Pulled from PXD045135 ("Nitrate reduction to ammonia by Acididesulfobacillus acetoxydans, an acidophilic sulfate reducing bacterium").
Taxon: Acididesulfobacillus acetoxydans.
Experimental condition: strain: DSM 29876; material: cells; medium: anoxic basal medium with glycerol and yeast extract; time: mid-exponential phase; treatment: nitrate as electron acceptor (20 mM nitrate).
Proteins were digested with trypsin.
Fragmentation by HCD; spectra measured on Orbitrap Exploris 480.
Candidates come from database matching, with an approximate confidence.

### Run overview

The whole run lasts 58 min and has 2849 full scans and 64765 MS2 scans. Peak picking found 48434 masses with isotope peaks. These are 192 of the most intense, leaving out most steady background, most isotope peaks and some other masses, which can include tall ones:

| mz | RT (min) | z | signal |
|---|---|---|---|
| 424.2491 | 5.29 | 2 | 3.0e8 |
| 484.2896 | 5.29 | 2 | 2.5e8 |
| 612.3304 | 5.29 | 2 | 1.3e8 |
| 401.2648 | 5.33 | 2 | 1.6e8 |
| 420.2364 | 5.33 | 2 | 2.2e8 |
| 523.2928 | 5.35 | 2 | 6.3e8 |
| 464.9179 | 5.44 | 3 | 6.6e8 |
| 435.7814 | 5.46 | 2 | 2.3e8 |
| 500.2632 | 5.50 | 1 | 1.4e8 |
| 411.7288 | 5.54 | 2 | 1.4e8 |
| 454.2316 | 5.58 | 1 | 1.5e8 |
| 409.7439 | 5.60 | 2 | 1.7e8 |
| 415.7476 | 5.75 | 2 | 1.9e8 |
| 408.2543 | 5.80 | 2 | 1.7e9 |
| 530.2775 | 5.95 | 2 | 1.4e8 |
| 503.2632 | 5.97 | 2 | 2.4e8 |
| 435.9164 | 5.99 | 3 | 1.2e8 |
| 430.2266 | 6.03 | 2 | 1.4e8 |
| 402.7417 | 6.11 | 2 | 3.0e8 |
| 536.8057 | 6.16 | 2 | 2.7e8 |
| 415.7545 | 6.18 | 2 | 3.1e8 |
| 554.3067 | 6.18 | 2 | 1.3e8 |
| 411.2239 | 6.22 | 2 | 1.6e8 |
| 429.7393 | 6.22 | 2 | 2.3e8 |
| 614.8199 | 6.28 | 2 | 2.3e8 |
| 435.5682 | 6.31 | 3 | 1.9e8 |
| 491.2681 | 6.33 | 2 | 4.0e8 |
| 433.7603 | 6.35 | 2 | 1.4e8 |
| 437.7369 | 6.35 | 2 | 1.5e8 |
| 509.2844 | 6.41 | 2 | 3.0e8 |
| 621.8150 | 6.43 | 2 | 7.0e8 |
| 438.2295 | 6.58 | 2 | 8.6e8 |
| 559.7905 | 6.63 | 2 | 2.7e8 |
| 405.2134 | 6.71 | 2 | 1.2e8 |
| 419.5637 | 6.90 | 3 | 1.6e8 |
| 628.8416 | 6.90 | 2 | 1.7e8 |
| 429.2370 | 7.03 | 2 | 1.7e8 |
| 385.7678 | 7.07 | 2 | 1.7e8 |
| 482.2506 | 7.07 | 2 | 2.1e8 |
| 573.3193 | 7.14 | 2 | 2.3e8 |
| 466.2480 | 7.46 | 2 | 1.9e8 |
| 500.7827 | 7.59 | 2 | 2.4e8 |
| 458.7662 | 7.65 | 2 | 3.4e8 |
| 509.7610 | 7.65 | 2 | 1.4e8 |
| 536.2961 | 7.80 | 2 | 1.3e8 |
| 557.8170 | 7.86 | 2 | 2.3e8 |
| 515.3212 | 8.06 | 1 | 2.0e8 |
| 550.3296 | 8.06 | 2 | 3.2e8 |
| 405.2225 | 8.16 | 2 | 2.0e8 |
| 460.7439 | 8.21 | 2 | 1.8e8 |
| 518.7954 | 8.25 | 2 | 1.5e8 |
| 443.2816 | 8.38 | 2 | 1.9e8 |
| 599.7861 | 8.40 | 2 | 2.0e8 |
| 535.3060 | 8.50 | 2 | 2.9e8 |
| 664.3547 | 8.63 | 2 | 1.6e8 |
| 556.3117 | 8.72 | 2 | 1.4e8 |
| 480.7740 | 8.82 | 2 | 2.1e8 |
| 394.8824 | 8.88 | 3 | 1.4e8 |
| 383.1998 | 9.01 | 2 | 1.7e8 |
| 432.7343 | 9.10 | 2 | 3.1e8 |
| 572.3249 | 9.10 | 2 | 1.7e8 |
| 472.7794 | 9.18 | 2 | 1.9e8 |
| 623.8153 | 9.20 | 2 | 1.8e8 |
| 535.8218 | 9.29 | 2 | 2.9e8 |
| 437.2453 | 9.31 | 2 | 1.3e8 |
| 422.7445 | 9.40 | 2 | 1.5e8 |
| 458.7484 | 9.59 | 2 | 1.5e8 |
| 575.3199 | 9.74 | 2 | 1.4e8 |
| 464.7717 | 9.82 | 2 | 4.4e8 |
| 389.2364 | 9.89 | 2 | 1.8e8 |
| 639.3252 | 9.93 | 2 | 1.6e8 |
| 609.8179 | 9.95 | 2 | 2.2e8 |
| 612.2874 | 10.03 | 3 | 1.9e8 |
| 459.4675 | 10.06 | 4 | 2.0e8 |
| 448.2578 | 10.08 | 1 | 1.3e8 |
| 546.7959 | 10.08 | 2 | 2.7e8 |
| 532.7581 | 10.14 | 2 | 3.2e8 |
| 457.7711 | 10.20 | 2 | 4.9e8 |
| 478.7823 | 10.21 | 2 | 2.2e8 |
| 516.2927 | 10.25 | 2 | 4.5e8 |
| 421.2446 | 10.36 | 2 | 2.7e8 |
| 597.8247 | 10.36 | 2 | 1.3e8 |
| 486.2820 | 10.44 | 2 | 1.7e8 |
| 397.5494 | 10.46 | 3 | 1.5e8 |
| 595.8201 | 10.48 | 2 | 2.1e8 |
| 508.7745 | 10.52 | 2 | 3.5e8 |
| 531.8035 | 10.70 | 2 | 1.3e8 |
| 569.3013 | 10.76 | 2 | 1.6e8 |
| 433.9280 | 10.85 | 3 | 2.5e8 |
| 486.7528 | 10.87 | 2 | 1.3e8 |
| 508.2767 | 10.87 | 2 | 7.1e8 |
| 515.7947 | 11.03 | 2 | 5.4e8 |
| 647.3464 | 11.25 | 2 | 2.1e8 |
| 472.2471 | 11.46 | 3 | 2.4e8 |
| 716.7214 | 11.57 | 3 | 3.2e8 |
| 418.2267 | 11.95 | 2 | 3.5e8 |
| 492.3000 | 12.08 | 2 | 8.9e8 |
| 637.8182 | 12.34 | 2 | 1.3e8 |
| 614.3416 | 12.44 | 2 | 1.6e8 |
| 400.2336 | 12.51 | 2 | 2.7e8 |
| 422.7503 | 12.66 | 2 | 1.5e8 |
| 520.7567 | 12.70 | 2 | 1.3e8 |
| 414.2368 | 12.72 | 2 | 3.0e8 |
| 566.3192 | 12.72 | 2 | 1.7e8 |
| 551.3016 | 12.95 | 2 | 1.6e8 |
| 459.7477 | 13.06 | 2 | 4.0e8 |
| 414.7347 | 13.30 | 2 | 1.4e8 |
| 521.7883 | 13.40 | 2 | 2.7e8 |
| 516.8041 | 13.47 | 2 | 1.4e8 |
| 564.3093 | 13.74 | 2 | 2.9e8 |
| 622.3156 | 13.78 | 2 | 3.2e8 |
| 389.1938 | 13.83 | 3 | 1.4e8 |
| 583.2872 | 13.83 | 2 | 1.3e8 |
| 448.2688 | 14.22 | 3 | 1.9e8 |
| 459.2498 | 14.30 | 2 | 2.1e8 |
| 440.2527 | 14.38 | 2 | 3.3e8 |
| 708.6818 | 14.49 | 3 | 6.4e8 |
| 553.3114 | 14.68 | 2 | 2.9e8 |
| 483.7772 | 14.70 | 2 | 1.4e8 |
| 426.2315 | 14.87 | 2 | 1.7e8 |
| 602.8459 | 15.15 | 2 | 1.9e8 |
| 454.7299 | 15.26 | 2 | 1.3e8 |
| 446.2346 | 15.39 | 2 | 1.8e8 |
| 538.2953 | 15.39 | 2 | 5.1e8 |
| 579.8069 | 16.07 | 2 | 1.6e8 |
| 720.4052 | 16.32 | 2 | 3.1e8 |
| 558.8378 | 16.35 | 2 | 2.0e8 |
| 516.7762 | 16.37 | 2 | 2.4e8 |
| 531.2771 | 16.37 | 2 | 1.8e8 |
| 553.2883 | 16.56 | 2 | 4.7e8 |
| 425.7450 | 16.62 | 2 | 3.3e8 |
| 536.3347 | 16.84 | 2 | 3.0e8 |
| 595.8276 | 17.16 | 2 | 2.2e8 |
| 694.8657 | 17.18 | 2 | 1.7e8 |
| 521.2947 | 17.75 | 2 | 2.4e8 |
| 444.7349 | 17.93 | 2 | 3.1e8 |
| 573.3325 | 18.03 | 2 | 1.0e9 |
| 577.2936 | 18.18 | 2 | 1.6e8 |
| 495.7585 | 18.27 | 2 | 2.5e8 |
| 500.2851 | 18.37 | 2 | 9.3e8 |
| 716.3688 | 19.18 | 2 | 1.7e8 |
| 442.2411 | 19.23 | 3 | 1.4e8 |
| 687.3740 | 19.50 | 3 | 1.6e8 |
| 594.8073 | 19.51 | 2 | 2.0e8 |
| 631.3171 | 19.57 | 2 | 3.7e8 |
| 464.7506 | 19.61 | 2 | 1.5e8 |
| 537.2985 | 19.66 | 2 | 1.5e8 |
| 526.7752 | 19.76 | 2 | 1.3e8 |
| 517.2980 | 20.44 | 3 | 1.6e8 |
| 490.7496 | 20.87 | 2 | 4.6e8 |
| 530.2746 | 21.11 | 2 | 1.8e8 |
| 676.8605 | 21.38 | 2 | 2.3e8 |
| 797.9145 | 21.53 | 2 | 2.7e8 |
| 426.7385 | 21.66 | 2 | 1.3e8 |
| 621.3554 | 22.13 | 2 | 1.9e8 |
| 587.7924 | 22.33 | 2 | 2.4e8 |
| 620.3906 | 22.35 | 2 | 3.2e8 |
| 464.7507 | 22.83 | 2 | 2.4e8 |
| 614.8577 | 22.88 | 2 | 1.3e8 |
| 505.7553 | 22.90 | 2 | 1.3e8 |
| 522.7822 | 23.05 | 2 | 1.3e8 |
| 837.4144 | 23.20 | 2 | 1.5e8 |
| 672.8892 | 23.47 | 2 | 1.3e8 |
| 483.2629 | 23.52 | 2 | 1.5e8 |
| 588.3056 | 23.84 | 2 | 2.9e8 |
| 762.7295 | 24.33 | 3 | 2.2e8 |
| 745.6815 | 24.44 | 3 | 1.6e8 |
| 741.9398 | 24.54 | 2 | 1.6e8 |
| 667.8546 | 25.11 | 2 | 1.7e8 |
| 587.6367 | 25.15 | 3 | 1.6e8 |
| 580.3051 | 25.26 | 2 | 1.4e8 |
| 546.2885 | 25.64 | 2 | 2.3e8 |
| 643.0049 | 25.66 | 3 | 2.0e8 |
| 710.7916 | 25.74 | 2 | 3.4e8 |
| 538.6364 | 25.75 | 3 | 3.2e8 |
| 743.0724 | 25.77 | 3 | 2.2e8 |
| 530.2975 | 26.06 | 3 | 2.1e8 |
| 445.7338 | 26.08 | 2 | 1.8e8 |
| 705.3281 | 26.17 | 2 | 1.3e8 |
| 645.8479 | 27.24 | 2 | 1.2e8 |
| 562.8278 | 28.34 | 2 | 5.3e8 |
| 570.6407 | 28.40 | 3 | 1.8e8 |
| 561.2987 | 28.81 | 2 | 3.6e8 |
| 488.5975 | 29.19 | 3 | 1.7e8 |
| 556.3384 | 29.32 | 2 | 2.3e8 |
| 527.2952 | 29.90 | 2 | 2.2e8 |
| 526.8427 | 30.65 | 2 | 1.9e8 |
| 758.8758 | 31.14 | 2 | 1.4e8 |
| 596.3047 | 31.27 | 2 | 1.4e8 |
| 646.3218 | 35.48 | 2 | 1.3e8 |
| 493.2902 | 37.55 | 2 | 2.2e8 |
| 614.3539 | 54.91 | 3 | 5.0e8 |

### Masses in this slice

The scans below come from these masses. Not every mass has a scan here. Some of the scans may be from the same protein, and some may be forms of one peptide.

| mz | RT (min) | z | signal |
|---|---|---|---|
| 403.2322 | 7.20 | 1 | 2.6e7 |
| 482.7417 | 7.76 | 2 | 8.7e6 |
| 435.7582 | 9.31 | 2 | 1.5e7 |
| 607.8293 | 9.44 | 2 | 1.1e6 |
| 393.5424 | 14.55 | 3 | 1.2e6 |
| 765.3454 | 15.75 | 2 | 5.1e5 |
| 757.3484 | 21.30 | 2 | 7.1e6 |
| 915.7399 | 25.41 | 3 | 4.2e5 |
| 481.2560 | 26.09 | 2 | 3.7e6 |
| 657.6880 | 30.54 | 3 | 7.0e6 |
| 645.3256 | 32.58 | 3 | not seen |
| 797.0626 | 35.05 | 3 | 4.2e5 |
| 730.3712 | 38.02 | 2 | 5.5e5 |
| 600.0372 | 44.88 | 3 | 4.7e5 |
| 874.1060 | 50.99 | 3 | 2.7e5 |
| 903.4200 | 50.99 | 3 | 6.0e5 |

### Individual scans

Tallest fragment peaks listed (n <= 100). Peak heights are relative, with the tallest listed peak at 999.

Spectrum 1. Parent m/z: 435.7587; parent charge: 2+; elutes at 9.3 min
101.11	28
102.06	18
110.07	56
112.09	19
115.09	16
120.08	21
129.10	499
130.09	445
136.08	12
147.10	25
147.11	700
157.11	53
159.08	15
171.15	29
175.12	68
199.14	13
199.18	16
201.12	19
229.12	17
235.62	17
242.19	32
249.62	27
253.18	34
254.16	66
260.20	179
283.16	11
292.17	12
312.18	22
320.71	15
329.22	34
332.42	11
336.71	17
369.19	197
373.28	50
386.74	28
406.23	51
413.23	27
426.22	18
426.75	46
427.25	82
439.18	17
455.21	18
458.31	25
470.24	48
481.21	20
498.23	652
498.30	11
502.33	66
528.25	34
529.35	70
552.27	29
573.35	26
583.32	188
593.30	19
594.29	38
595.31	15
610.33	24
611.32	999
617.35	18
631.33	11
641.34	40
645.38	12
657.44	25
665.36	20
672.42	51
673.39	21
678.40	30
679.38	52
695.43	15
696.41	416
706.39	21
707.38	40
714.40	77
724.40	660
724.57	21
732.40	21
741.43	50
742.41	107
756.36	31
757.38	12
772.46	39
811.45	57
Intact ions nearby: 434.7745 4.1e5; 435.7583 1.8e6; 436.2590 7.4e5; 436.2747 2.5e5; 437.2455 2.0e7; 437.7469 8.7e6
Peak labels: {"y1 +K": 147.11, "y2 +L": 260.20, "y3 +L": 373.28, "y4 +E": 502.33, "y5 +D": 617.35, "y6 +P": 714.40, "b2 +RP": 254.16, "b3 +D": 369.19, "b4 +E": 498.23, "b4++": 249.62, "b5 +L": 611.32, "b6 +L": 724.40, "y1-H2O": 129.10, "y1-NH3": 130.09, "y2-H2O": 242.19, "b4-NH3": 481.21, "b5-H2O": 593.30, "b5-NH3": 594.29, "b6-H2O": 706.39, "b6-NH3": 707.38, "a4": 470.24, "a5": 583.32, "a6": 696.41, "parent-H2O++": 426.75, "parent-NH3++": 427.25, "internal-PDEL": 455.21, "imm. K": 101.11, "imm. E": 102.06, "imm. R-NH3": 112.09}
Assignment: RPDELLK
Confidence in the match: confident, 99%
Close rivals: none
From: Uroporphyrinogen decarboxylase (DEACI_1425, A0A8S0WF84)

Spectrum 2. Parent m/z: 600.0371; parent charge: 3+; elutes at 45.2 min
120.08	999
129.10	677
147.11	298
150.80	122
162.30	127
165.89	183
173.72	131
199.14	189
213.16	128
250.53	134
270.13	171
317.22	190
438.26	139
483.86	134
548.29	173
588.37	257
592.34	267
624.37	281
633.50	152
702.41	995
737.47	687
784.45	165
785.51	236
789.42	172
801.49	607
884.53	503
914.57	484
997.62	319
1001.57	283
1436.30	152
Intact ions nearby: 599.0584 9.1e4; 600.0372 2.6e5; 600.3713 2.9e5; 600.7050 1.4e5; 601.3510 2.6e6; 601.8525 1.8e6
Peak labels: {"y1 +K": 147.11, "y3 +AV": 317.22, "y6 +SLA": 588.37, "y7 +N": 702.41, "y8 +V": 801.49, "y9 +L": 914.57, "b6": 624.37, "b7 +L": 737.47, "b8 +F": 884.53, "b9 +L": 997.62, "y1-H2O": 129.10, "internal-LV": 213.16, "imm. F": 120.08}
Assignment: VKGEPLLFLVNSLAAVK
Confidence in the match: confident, 99%
Close rivals: none
From: DUF948 domain-containing protein (DEACI_0705, A0A8S0XAL3)

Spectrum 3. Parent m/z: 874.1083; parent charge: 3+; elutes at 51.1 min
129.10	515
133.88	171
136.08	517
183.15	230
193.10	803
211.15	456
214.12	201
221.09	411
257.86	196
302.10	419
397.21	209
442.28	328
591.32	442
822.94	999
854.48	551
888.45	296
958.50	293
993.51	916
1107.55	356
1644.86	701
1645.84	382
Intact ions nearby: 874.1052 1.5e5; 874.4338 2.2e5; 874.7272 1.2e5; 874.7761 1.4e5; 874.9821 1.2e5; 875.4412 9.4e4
Peak labels: {"y5": 591.32, "y13": 1644.86, "y13++": 822.94, "y14++ +M": 888.45, "y16++ +PL": 993.51, "y18++ +DL": 1107.55, "b2 +GY": 221.09, "y1-H2O": 129.10, "a2": 193.10, "internal-LP-CO": 183.15, "internal-LP": 211.15, "internal-ADD": 302.10, "imm. Y": 136.08}
Assignment: GYADDLPLMPWLEDKVWPFEAK
Confidence in the match: probable, 90%
Close rivals: none
From: 5-methylthioadenosine/S-adenosylhomocysteine deaminase (mtaD, A0A8S0W4Z5)

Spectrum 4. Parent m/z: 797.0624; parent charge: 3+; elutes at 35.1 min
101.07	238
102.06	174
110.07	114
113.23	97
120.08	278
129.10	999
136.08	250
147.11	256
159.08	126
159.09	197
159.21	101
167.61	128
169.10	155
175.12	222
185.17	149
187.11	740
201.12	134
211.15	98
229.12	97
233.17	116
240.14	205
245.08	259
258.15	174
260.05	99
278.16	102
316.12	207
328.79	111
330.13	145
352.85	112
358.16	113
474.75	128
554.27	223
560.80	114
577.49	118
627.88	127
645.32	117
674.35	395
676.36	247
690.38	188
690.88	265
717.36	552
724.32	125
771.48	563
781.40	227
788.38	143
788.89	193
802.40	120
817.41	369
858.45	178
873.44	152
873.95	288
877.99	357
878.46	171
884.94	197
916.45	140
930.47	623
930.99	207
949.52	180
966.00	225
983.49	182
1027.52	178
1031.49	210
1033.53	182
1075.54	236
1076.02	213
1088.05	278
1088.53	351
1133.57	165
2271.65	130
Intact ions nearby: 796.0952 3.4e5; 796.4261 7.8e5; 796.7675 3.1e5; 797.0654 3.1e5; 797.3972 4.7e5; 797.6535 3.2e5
Peak labels: no assignments
Assignment: not identified

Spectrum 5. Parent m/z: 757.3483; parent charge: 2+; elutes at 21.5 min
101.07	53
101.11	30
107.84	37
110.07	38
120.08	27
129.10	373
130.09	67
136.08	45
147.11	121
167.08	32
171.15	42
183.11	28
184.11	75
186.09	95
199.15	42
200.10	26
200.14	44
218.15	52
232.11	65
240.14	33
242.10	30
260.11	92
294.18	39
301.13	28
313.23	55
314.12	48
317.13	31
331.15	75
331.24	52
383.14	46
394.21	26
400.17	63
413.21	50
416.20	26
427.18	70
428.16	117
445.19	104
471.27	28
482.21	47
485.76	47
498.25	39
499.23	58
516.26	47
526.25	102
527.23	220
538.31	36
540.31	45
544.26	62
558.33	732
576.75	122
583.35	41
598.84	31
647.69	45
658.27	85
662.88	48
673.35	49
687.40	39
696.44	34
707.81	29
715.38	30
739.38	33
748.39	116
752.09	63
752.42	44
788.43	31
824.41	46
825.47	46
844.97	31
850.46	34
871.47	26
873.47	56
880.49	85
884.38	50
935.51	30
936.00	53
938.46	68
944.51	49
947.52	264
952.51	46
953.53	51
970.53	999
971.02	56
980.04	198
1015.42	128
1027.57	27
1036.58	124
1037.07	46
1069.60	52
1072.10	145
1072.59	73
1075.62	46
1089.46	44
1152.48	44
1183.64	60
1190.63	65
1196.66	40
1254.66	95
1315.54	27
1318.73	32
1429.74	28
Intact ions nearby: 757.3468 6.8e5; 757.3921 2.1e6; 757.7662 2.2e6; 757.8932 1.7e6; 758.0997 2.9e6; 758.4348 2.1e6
Peak labels: {"y1 +K": 147.11, "y2 +F": 294.18, "y7": 884.38, "y8 +M": 1015.42, "y9 +H": 1152.48, "y9++": 576.75, "y10 +Y": 1315.54, "y10++": 658.27, "y11++ +V": 707.81, "b2 +VV": 199.15, "b9": 1089.46, "y1-H2O": 129.10, "y1-NH3": 130.09, "a2": 171.15, "imm. K": 101.11, "imm. H": 110.07, "imm. F": 120.08, "imm. Y": 136.08}
Assignment: VVYHMENTDMFK
Confidence in the match: probable, 90%
Close rivals: none
From: Uroporphyrinogen decarboxylase (DEACI_1425, A0A8S0WF84)
Another precursor seems to contribute: KAIAQAIEQKDKPYLQDLAK/3 at m/z 757.77, with b2 200.14, y2 218.15, b3 313.23, y3 331.24, b6 583.35, b7 696.44, y7 850.46, y8 947.52, y9 1075.62, b11 1196.66

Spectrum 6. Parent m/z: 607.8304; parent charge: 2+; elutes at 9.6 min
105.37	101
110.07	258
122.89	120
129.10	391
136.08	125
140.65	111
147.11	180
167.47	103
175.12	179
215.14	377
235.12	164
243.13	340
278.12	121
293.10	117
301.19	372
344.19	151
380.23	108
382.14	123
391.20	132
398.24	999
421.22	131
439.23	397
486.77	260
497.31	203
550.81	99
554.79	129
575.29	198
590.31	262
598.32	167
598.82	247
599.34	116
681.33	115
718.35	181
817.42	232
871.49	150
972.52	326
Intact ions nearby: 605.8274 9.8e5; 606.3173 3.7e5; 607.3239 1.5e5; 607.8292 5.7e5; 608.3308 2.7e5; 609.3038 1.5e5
Peak labels: {"y1 +K": 147.11, "y3 +PG": 301.19, "y4 +P": 398.24, "y5 +V": 497.31, "y9": 972.52, "y9++": 486.77, "b2 +LE": 243.13, "b3 +T": 344.19, "b6 +MKD": 718.35, "b7 +V": 817.42, "y1-H2O": 129.10, "y4-H2O": 380.23, "a2": 215.14, "parent-H2O++": 598.82}
Assignment: LETMKDVPPGK
Confidence in the match: confident, 99%
Close rivals: none
From: Uroporphyrinogen decarboxylase (DEACI_1425, A0A8S0WF84)

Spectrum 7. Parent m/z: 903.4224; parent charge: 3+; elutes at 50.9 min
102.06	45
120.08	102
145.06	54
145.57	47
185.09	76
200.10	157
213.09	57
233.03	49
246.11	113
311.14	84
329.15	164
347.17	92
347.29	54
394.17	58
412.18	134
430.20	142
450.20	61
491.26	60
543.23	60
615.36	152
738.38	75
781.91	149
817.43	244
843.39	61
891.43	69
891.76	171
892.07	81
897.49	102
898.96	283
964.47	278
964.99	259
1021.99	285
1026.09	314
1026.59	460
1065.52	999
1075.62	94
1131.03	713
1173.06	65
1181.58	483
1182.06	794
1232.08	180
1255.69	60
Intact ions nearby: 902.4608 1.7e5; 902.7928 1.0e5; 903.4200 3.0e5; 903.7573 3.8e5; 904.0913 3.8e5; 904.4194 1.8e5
Peak labels: {"y5": 491.26, "y12++": 615.36, "y15++ +SMD": 781.91, "y16++ +A": 817.43, "y17++ +Y": 898.96, "y19++ +DM": 1021.99, "y20++ +S": 1065.52, "y21++ +M": 1131.03, "y23++ +TT": 1232.08, "b2 +SG": 145.06, "b3 +T": 246.11, "b4-H2O": 329.15, "b5-H2O": 430.20, "imm. E": 102.06}
Assignment: SGTTTMSDMYASMDRVAEAVLSAGTR
Confidence in the match: probable, 90%
Close rivals: none
From: 5-methylthioadenosine/S-adenosylhomocysteine deaminase (mtaD, A0A8S0W4Z5)

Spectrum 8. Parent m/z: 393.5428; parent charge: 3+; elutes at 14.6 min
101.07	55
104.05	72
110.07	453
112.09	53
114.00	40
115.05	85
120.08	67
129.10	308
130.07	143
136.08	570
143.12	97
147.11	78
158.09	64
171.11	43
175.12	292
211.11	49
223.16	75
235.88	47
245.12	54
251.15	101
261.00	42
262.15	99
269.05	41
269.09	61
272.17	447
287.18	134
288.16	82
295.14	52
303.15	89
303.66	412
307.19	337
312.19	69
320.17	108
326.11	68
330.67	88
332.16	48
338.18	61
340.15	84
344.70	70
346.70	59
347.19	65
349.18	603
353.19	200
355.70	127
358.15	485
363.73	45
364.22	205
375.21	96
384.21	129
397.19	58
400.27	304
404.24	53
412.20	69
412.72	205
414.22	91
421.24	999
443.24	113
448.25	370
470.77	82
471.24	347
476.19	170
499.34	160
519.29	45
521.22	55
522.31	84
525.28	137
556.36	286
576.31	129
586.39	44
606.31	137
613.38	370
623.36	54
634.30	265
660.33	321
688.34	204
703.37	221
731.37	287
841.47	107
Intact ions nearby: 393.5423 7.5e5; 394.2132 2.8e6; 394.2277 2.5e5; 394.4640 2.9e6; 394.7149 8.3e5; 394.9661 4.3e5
Peak labels: {"y1 +R": 175.12, "y2 +S": 262.15, "y3 +S": 349.18, "y4 +V": 448.25, "y5 +A": 519.29, "y6 +G": 576.31, "b2 +YR": 320.17, "b5 +PWG": 660.33, "b6 +A": 731.37, "y1-NH3": 158.09, "y2-NH3": 245.12, "y3-NH3": 332.16, "b2-NH3": 303.15, "a6": 703.37, "internal-PWGA": 412.20, "internal-WGAV": 414.22, "imm. R-NH3": 112.09, "imm. Y": 136.08}
Assignment: YRPWGAVSSR
Confidence in the match: confident, 99%
Close rivals: none
From: DUF4115 domain-containing protein (DEACI_2583, A0A8S0W8S8)
Another precursor seems to contribute: GYHLYVGGNGGVKPR/4 at m/z 394.21, with y2 272.17, b3 358.15, y3 400.27, b4 471.24, y4 499.34, y5 556.36, y6 613.38, b5 634.30, y9 841.47

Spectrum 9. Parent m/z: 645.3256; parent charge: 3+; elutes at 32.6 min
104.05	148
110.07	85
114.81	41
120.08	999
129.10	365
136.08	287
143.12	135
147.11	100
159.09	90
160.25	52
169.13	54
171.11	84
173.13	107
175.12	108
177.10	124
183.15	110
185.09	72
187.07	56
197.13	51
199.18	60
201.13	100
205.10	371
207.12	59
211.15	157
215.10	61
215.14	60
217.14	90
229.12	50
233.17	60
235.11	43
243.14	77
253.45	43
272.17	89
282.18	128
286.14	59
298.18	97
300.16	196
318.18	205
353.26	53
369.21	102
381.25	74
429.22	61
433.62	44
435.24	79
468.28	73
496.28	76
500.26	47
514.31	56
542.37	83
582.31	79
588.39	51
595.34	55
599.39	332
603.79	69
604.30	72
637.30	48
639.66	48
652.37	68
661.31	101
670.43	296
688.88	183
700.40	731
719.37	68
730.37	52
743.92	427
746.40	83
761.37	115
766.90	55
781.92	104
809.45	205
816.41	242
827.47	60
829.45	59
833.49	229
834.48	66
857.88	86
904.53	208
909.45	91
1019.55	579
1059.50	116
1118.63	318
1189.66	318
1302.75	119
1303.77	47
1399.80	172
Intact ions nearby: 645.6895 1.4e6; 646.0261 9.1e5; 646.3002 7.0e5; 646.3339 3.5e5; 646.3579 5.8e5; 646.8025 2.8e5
Peak labels: {"y1 +R": 175.12, "y2 +P": 272.17, "y3 +Y": 435.24, "y4 +F": 582.31, "y5 +H": 719.37, "y6 +P": 816.41, "y8 +DQ": 1059.50, "y9++ +F": 603.79, "y10++ +D": 661.31, "y12++ +TV": 761.37, "b2 +AD": 187.07, "b3 +L": 300.16, "b5-H2O": 496.28, "b6-H2O": 595.34, "imm. H": 110.07, "imm. F": 120.08, "imm. Y": 136.08}
Assignment: ADLITVDFDQPHFYPR
Confidence in the match: confident, 99%
Close rivals: none
From: 5-methylthioadenosine/S-adenosylhomocysteine deaminase (mtaD, A0A8S0W4Z5)

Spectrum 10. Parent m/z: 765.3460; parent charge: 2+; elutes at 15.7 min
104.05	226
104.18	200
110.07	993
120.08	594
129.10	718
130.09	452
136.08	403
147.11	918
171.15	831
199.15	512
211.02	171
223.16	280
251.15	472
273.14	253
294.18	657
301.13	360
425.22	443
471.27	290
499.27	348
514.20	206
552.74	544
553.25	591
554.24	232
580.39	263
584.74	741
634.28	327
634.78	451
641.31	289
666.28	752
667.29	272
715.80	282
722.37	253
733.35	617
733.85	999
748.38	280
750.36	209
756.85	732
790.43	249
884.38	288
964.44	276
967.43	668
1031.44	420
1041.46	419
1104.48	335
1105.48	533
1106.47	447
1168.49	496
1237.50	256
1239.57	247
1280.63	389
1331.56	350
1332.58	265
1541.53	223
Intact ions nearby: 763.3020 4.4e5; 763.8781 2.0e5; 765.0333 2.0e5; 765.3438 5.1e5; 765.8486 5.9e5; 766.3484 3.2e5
Compared with scan 5, this peptide measures about 16.00 Da heavier. The peaks in common include that scan's b2, y1, y2 and y7. Shifted by that mass, divided by the ion's charge: scan 5's y8 to 1031.44, y9 to 1168.49, y9++ to 584.74, y10 to 1331.56, y10++ to 666.28.
Peak labels: {"y1 +K": 147.11, "y2 +F": 294.18, "y3 +M": 425.22, "y5 +TD": 641.31, "y7 +EN": 884.38, "y8 +M[Oxidation]": 1031.44, "y9 +H": 1168.49, "y9++": 584.74, "y10 +Y": 1331.56, "y10++": 666.28, "y11++ +V": 715.80, "b2 +VV": 199.15, "b4 +YH": 499.27, "b9": 1105.48, "b9++": 553.25, "y1-H2O": 129.10, "y1-NH3": 130.09, "y8-CH4SO": 967.43, "y9-CH4SO": 1104.48, "y9-CH4SO++": 552.74, "y10-CH4SO++": 634.28, "a2": 171.15, "parent-CH4SO++": 733.35, "parent-NH3++": 756.85, "internal-YH-CO": 273.14, "internal-YH": 301.13, "imm. M": 104.05, "imm. H": 110.07, "imm. F": 120.08, "imm. Y": 136.08, "parent-CH4SO++ M+1": 733.85}
Assignment: VVYHM[Oxidation]ENTDMFK
Confidence in the match: confident, 99%
Close rivals: none
From: Uroporphyrinogen decarboxylase (DEACI_1425, A0A8S0WF84)

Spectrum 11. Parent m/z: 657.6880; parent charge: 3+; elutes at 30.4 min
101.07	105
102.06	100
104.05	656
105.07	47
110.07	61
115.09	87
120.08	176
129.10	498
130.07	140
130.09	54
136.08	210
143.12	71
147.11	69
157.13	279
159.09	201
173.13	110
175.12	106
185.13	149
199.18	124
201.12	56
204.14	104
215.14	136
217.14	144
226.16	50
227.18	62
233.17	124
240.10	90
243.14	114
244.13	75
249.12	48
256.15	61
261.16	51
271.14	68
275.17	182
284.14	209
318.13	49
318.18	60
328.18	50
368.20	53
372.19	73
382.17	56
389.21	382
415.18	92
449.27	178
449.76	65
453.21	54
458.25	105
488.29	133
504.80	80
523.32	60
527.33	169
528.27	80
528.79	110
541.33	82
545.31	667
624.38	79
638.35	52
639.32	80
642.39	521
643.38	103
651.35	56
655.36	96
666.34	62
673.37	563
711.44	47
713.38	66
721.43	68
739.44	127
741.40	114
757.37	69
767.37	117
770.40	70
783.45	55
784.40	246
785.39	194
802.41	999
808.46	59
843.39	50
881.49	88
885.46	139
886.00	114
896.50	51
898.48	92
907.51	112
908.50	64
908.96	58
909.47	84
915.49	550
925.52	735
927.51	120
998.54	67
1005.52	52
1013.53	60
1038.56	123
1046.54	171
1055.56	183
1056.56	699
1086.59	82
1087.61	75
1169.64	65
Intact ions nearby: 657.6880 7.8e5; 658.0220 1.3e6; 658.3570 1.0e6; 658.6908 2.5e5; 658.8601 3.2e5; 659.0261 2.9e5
Peak labels: {"y1 +K": 147.11, "y2 +G": 204.14, "y3 +A": 275.17, "y4 +N": 389.21, "y5 +V": 488.29, "y6 +G": 545.31, "y7 +Q": 673.37, "y8 +E": 802.41, "y9 +I": 915.49, "y9++": 458.25, "y10 +M": 1046.54, "b2 +AL": 185.13, "b5 +DKL": 541.33, "b6 +T": 642.39, "b7 +P": 739.44, "b8 +W": 925.52, "b9 +M": 1056.56, "b9++": 528.79, "b10 +I": 1169.64, "y1-H2O": 129.10, "y1-NH3": 130.09, "y4-NH3": 372.19, "y8-H2O": 784.40, "y8-NH3": 785.39, "y16-NH3++": 885.46, "b5-H2O": 523.32, "b6-H2O": 624.38, "b7-H2O": 721.43, "b8-H2O": 907.51, "b8-NH3": 908.50, "b9-H2O": 1038.56, "a2": 157.13, "internal-LT": 215.14, "internal-IE": 243.14, "internal-DK": 244.13, "internal-PW-CO": 256.15, "internal-GVN": 271.14, "internal-PW": 284.14, "internal-WM": 318.13, "internal-PWM": 415.18, "internal-PWMI": 528.27, "imm. Q": 101.07, "imm. E": 102.06, "imm. M": 104.05, "imm. W": 159.09}
Assignment: ALDKLTPWMIEQGVNAGK
Confidence in the match: confident, 99%
Close rivals: none
From: Uroporphyrinogen decarboxylase (DEACI_1425, A0A8S0WF84)

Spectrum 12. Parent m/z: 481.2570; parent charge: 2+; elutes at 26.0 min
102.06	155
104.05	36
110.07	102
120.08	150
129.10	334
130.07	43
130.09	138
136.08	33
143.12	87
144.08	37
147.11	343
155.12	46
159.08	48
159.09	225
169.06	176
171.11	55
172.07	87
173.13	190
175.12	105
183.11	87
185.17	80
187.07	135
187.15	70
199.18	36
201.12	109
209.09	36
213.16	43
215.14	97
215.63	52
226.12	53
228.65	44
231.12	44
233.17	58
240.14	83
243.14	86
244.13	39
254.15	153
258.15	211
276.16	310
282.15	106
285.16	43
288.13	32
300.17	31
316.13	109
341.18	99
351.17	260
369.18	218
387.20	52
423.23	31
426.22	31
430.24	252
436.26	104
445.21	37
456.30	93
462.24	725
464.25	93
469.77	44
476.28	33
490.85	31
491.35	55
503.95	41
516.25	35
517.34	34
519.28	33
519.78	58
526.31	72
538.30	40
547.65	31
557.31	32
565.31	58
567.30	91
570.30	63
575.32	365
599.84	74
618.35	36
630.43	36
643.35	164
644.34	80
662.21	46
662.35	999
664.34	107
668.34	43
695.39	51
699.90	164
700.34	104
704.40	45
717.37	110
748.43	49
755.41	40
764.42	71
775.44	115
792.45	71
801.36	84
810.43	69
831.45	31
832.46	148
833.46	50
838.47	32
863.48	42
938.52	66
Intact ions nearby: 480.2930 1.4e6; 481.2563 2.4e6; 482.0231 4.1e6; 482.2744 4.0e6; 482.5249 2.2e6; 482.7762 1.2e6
Peak labels: {"y1 +K": 147.11, "y2 +E": 276.16, "y3 +W": 462.24, "y4 +L": 575.32, "y5 +S": 662.35, "y6 +L": 775.44, "y7 +G": 832.46, "b2 +EG": 187.07, "y1-H2O": 129.10, "y1-NH3": 130.09, "y2-H2O": 258.15, "y3-NH3": 445.21, "y4-H2O": 557.31, "y5-H2O": 644.34, "b2-H2O": 169.06, "b3-H2O": 282.15, "b4-H2O": 369.18, "b6-H2O": 668.34, "a1": 102.06, "a2": 159.08, "internal-GL-CO": 143.12, "internal-GL": 171.11, "internal-LS-CO": 173.13, "internal-LS-H2O": 183.11, "internal-LS": 201.12, "internal-WE-CO": 288.13, "internal-LW": 300.17, "internal-WE": 316.13, "internal-SLW": 387.20, "internal-SLWE": 516.25, "imm. W": 159.09}
Assignment: EGLSLWEK
Confidence in the match: confident, 99%
Close rivals: none
From: DUF948 domain-containing protein (DEACI_0705, A0A8S0XAL3)
Another precursor seems to contribute: NGLLELSFLKDKHPSAR/4 at m/z 482.02, with b2 172.07, y1 175.12, b3 285.16, y4 430.24, y5 567.30, y8 938.52

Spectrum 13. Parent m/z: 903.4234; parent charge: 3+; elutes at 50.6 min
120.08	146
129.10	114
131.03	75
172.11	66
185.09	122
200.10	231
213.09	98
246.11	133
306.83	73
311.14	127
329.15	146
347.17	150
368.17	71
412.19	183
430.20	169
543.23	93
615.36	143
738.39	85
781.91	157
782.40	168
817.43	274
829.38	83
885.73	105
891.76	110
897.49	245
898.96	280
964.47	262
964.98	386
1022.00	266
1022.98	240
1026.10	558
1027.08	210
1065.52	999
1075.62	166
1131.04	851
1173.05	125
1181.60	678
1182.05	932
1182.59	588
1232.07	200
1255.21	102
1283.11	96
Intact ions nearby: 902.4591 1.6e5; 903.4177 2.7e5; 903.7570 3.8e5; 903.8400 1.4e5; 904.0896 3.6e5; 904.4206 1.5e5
The same precursor as scan 7 and at about the same time. Shared peaks include scan 7's y12++, y15++, y16++, y17++, y19++, y20++, y21++ and y23++.
Peak labels: {"y12++": 615.36, "y14++ +MD": 738.39, "y15++ +S": 781.91, "y16++ +A": 817.43, "y17++ +Y": 898.96, "y18++ +M": 964.47, "y19++ +D": 1022.00, "y20++ +S": 1065.52, "y21++ +M": 1131.04, "y23++ +TT": 1232.07, "b3 +SGT": 246.11, "y22-NH3++": 1173.05, "b4-H2O": 329.15, "b5-H2O": 430.20, "y15++ M+1": 782.40, "y18++ M+1": 964.98}
Assignment: SGTTTMSDMYASMDRVAEAVLSAGTR
Confidence in the match: probable, 90%
Close rivals: none
From: 5-methylthioadenosine/S-adenosylhomocysteine deaminase (mtaD, A0A8S0W4Z5)

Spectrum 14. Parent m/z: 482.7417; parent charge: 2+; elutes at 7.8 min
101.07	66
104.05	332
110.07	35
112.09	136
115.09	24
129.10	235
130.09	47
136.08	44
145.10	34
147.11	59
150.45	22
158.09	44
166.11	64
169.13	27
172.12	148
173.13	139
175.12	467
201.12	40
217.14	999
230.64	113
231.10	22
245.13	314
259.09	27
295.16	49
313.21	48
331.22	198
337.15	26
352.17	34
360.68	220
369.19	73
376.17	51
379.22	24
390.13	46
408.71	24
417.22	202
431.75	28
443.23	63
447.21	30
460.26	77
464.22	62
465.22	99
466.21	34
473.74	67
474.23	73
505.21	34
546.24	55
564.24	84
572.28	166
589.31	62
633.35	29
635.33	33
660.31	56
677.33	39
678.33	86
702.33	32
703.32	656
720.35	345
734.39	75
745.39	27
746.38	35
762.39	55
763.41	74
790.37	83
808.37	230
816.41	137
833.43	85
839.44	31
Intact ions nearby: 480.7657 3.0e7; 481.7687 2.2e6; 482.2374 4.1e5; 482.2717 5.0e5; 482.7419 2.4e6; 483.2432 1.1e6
Peak labels: {"y1 +R": 175.12, "y2 +R": 331.22, "y3 +E": 460.26, "y4 +E": 589.31, "y4++": 295.16, "y5 +M": 720.35, "y5++": 360.68, "y6 +I": 833.43, "y6++": 417.22, "b2 +MI": 245.13, "b3 +M": 376.17, "b4 +E": 505.21, "b6 +ER": 790.37, "y1-NH3": 158.09, "y2-H2O": 313.21, "y3-NH3": 443.23, "y4-NH3": 572.28, "y5-H2O": 702.33, "y5-NH3": 703.32, "y5-NH3++": 352.17, "y6-NH3": 816.41, "y6-NH3++": 408.71, "a2": 217.14, "parent-H2O++": 473.74, "parent-NH3++": 474.23, "internal-EE": 259.09, "internal-MEE": 390.13, "internal-MEER": 546.24, "imm. M": 104.05, "imm. R-NH3": 112.09}
Assignment: MIMEERR
Confidence in the match: confident, 99%
Close rivals: none
From: 5-methylthioadenosine/S-adenosylhomocysteine deaminase (mtaD, A0A8S0W4Z5)

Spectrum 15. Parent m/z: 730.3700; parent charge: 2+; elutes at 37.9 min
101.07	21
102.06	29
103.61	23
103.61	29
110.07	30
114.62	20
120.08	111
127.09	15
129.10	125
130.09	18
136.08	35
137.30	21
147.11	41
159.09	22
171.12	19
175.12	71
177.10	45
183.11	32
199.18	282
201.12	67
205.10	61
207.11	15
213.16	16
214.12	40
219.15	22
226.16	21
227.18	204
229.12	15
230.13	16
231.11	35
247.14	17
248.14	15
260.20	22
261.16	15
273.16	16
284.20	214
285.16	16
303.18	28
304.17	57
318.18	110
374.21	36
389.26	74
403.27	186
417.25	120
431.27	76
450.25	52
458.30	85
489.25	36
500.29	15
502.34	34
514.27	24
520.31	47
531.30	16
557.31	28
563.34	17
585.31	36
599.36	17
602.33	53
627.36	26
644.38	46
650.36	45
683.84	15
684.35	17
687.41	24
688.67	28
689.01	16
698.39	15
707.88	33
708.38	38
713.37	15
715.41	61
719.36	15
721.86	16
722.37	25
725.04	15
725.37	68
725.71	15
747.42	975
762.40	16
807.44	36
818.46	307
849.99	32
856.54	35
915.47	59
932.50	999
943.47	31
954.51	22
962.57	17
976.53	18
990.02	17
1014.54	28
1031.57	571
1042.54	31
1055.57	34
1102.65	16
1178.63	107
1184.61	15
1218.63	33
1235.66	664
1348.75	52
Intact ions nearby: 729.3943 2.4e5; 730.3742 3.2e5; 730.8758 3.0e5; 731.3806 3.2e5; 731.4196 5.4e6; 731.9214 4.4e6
Peak labels: {"y1 +K": 147.11, "y2 +L": 260.20, "y4 +PT": 458.30, "y5 +W": 644.38, "y6 +Y": 807.44, "y7 +F": 954.51, "y8 +T": 1055.57, "y9 +E": 1184.61, "y1-H2O": 129.10, "y1-NH3": 130.09, "y5-NH3": 627.36, "a1": 101.07, "a2": 248.14, "parent-NH3++": 721.86, "imm. E": 102.06, "imm. F": 120.08, "imm. Y": 136.08, "imm. W": 159.09}
Assignment: QFETFYWPTLK
Confidence in the match: probable, 90%
Close rivals: none
From: Uroporphyrinogen decarboxylase (DEACI_1425, A0A8S0WF84)

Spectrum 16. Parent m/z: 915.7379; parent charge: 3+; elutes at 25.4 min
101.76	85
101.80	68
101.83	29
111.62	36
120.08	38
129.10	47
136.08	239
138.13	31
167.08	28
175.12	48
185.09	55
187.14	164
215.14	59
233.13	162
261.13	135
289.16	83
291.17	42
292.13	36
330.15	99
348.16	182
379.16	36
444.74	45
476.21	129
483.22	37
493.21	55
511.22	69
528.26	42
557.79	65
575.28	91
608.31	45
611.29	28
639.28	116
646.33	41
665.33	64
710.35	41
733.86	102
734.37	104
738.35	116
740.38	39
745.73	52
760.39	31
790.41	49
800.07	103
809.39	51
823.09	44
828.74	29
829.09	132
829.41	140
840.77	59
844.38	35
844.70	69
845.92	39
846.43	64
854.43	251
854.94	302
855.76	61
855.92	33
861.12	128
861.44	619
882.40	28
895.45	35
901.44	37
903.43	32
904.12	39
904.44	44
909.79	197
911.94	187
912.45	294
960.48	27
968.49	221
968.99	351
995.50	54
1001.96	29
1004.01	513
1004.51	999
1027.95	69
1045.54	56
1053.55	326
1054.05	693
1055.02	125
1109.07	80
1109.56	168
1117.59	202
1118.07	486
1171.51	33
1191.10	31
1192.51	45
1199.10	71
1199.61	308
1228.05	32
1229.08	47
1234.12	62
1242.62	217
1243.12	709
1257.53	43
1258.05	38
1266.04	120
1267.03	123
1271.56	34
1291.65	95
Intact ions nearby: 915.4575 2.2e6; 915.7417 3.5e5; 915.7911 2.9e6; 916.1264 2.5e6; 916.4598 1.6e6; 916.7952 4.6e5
Peak labels: no assignments
Assignment: no confident match
A peptide near this m/z would explain some peaks: YPSYQVALDQLHNTPENRVTEGGR/3 at m/z 915.46, with y1 175.12, b2 261.13, y3 289.16, b3 348.16, b4 511.22, b5 639.28, b6 738.35, b7 809.39

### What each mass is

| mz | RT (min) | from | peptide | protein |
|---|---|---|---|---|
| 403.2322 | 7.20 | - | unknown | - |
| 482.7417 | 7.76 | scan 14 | MIMEERR | mtaD |
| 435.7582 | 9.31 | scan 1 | RPDELLK | Uroporphyrinogen decarboxylase (A0A8S0WF84) |
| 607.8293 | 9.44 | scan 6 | LETMKDVPPGK | Uroporphyrinogen decarboxylase (A0A8S0WF84) |
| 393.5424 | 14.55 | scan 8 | YRPWGAVSSR | DUF4115 domain-containing protein (A0A8S0W8S8) |
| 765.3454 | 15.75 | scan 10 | VVYHM[Oxidation]ENTDMFK | Uroporphyrinogen decarboxylase (A0A8S0WF84) |
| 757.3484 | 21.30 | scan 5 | VVYHMENTDMFK | Uroporphyrinogen decarboxylase (A0A8S0WF84) |
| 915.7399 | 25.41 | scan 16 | unknown | - |
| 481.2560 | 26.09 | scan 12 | EGLSLWEK | DUF948 domain-containing protein (A0A8S0XAL3) |
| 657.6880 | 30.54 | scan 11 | ALDKLTPWMIEQGVNAGK | Uroporphyrinogen decarboxylase (A0A8S0WF84) |
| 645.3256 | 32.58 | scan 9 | ADLITVDFDQPHFYPR | mtaD |
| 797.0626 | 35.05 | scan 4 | unknown | - |
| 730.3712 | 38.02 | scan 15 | QFETFYWPTLK | Uroporphyrinogen decarboxylase (A0A8S0WF84) |
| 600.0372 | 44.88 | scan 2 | VKGEPLLFLVNSLAAVK | DUF948 domain-containing protein (A0A8S0XAL3) |
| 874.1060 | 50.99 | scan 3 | GYADDLPLMPWLEDKVWPFEAK | mtaD |
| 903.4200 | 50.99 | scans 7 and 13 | SGTTTMSDMYASMDRVAEAVLSAGTR | mtaD |

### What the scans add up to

- Scans 1, 5, 6, 10, 11 and 15: 5 peptides of Uroporphyrinogen decarboxylase (DEACI_1425, A0A8S0WF84). These scans cover residues 235-259, 282-292 and 317-339 of its 413 residues.
- Scans 2 and 12: 2 peptides of DUF948 domain-containing protein (DEACI_0705, A0A8S0XAL3). These scans cover residues 83-107 of its 117 residues.
- Scans 3, 7, 9, 13 and 14: 4 peptides of 5-methylthioadenosine/S-adenosylhomocysteine deaminase (mtaD, A0A8S0W4Z5). These scans cover residues 76-97, 117-142, 361-376 and 401-407 of its 432 residues.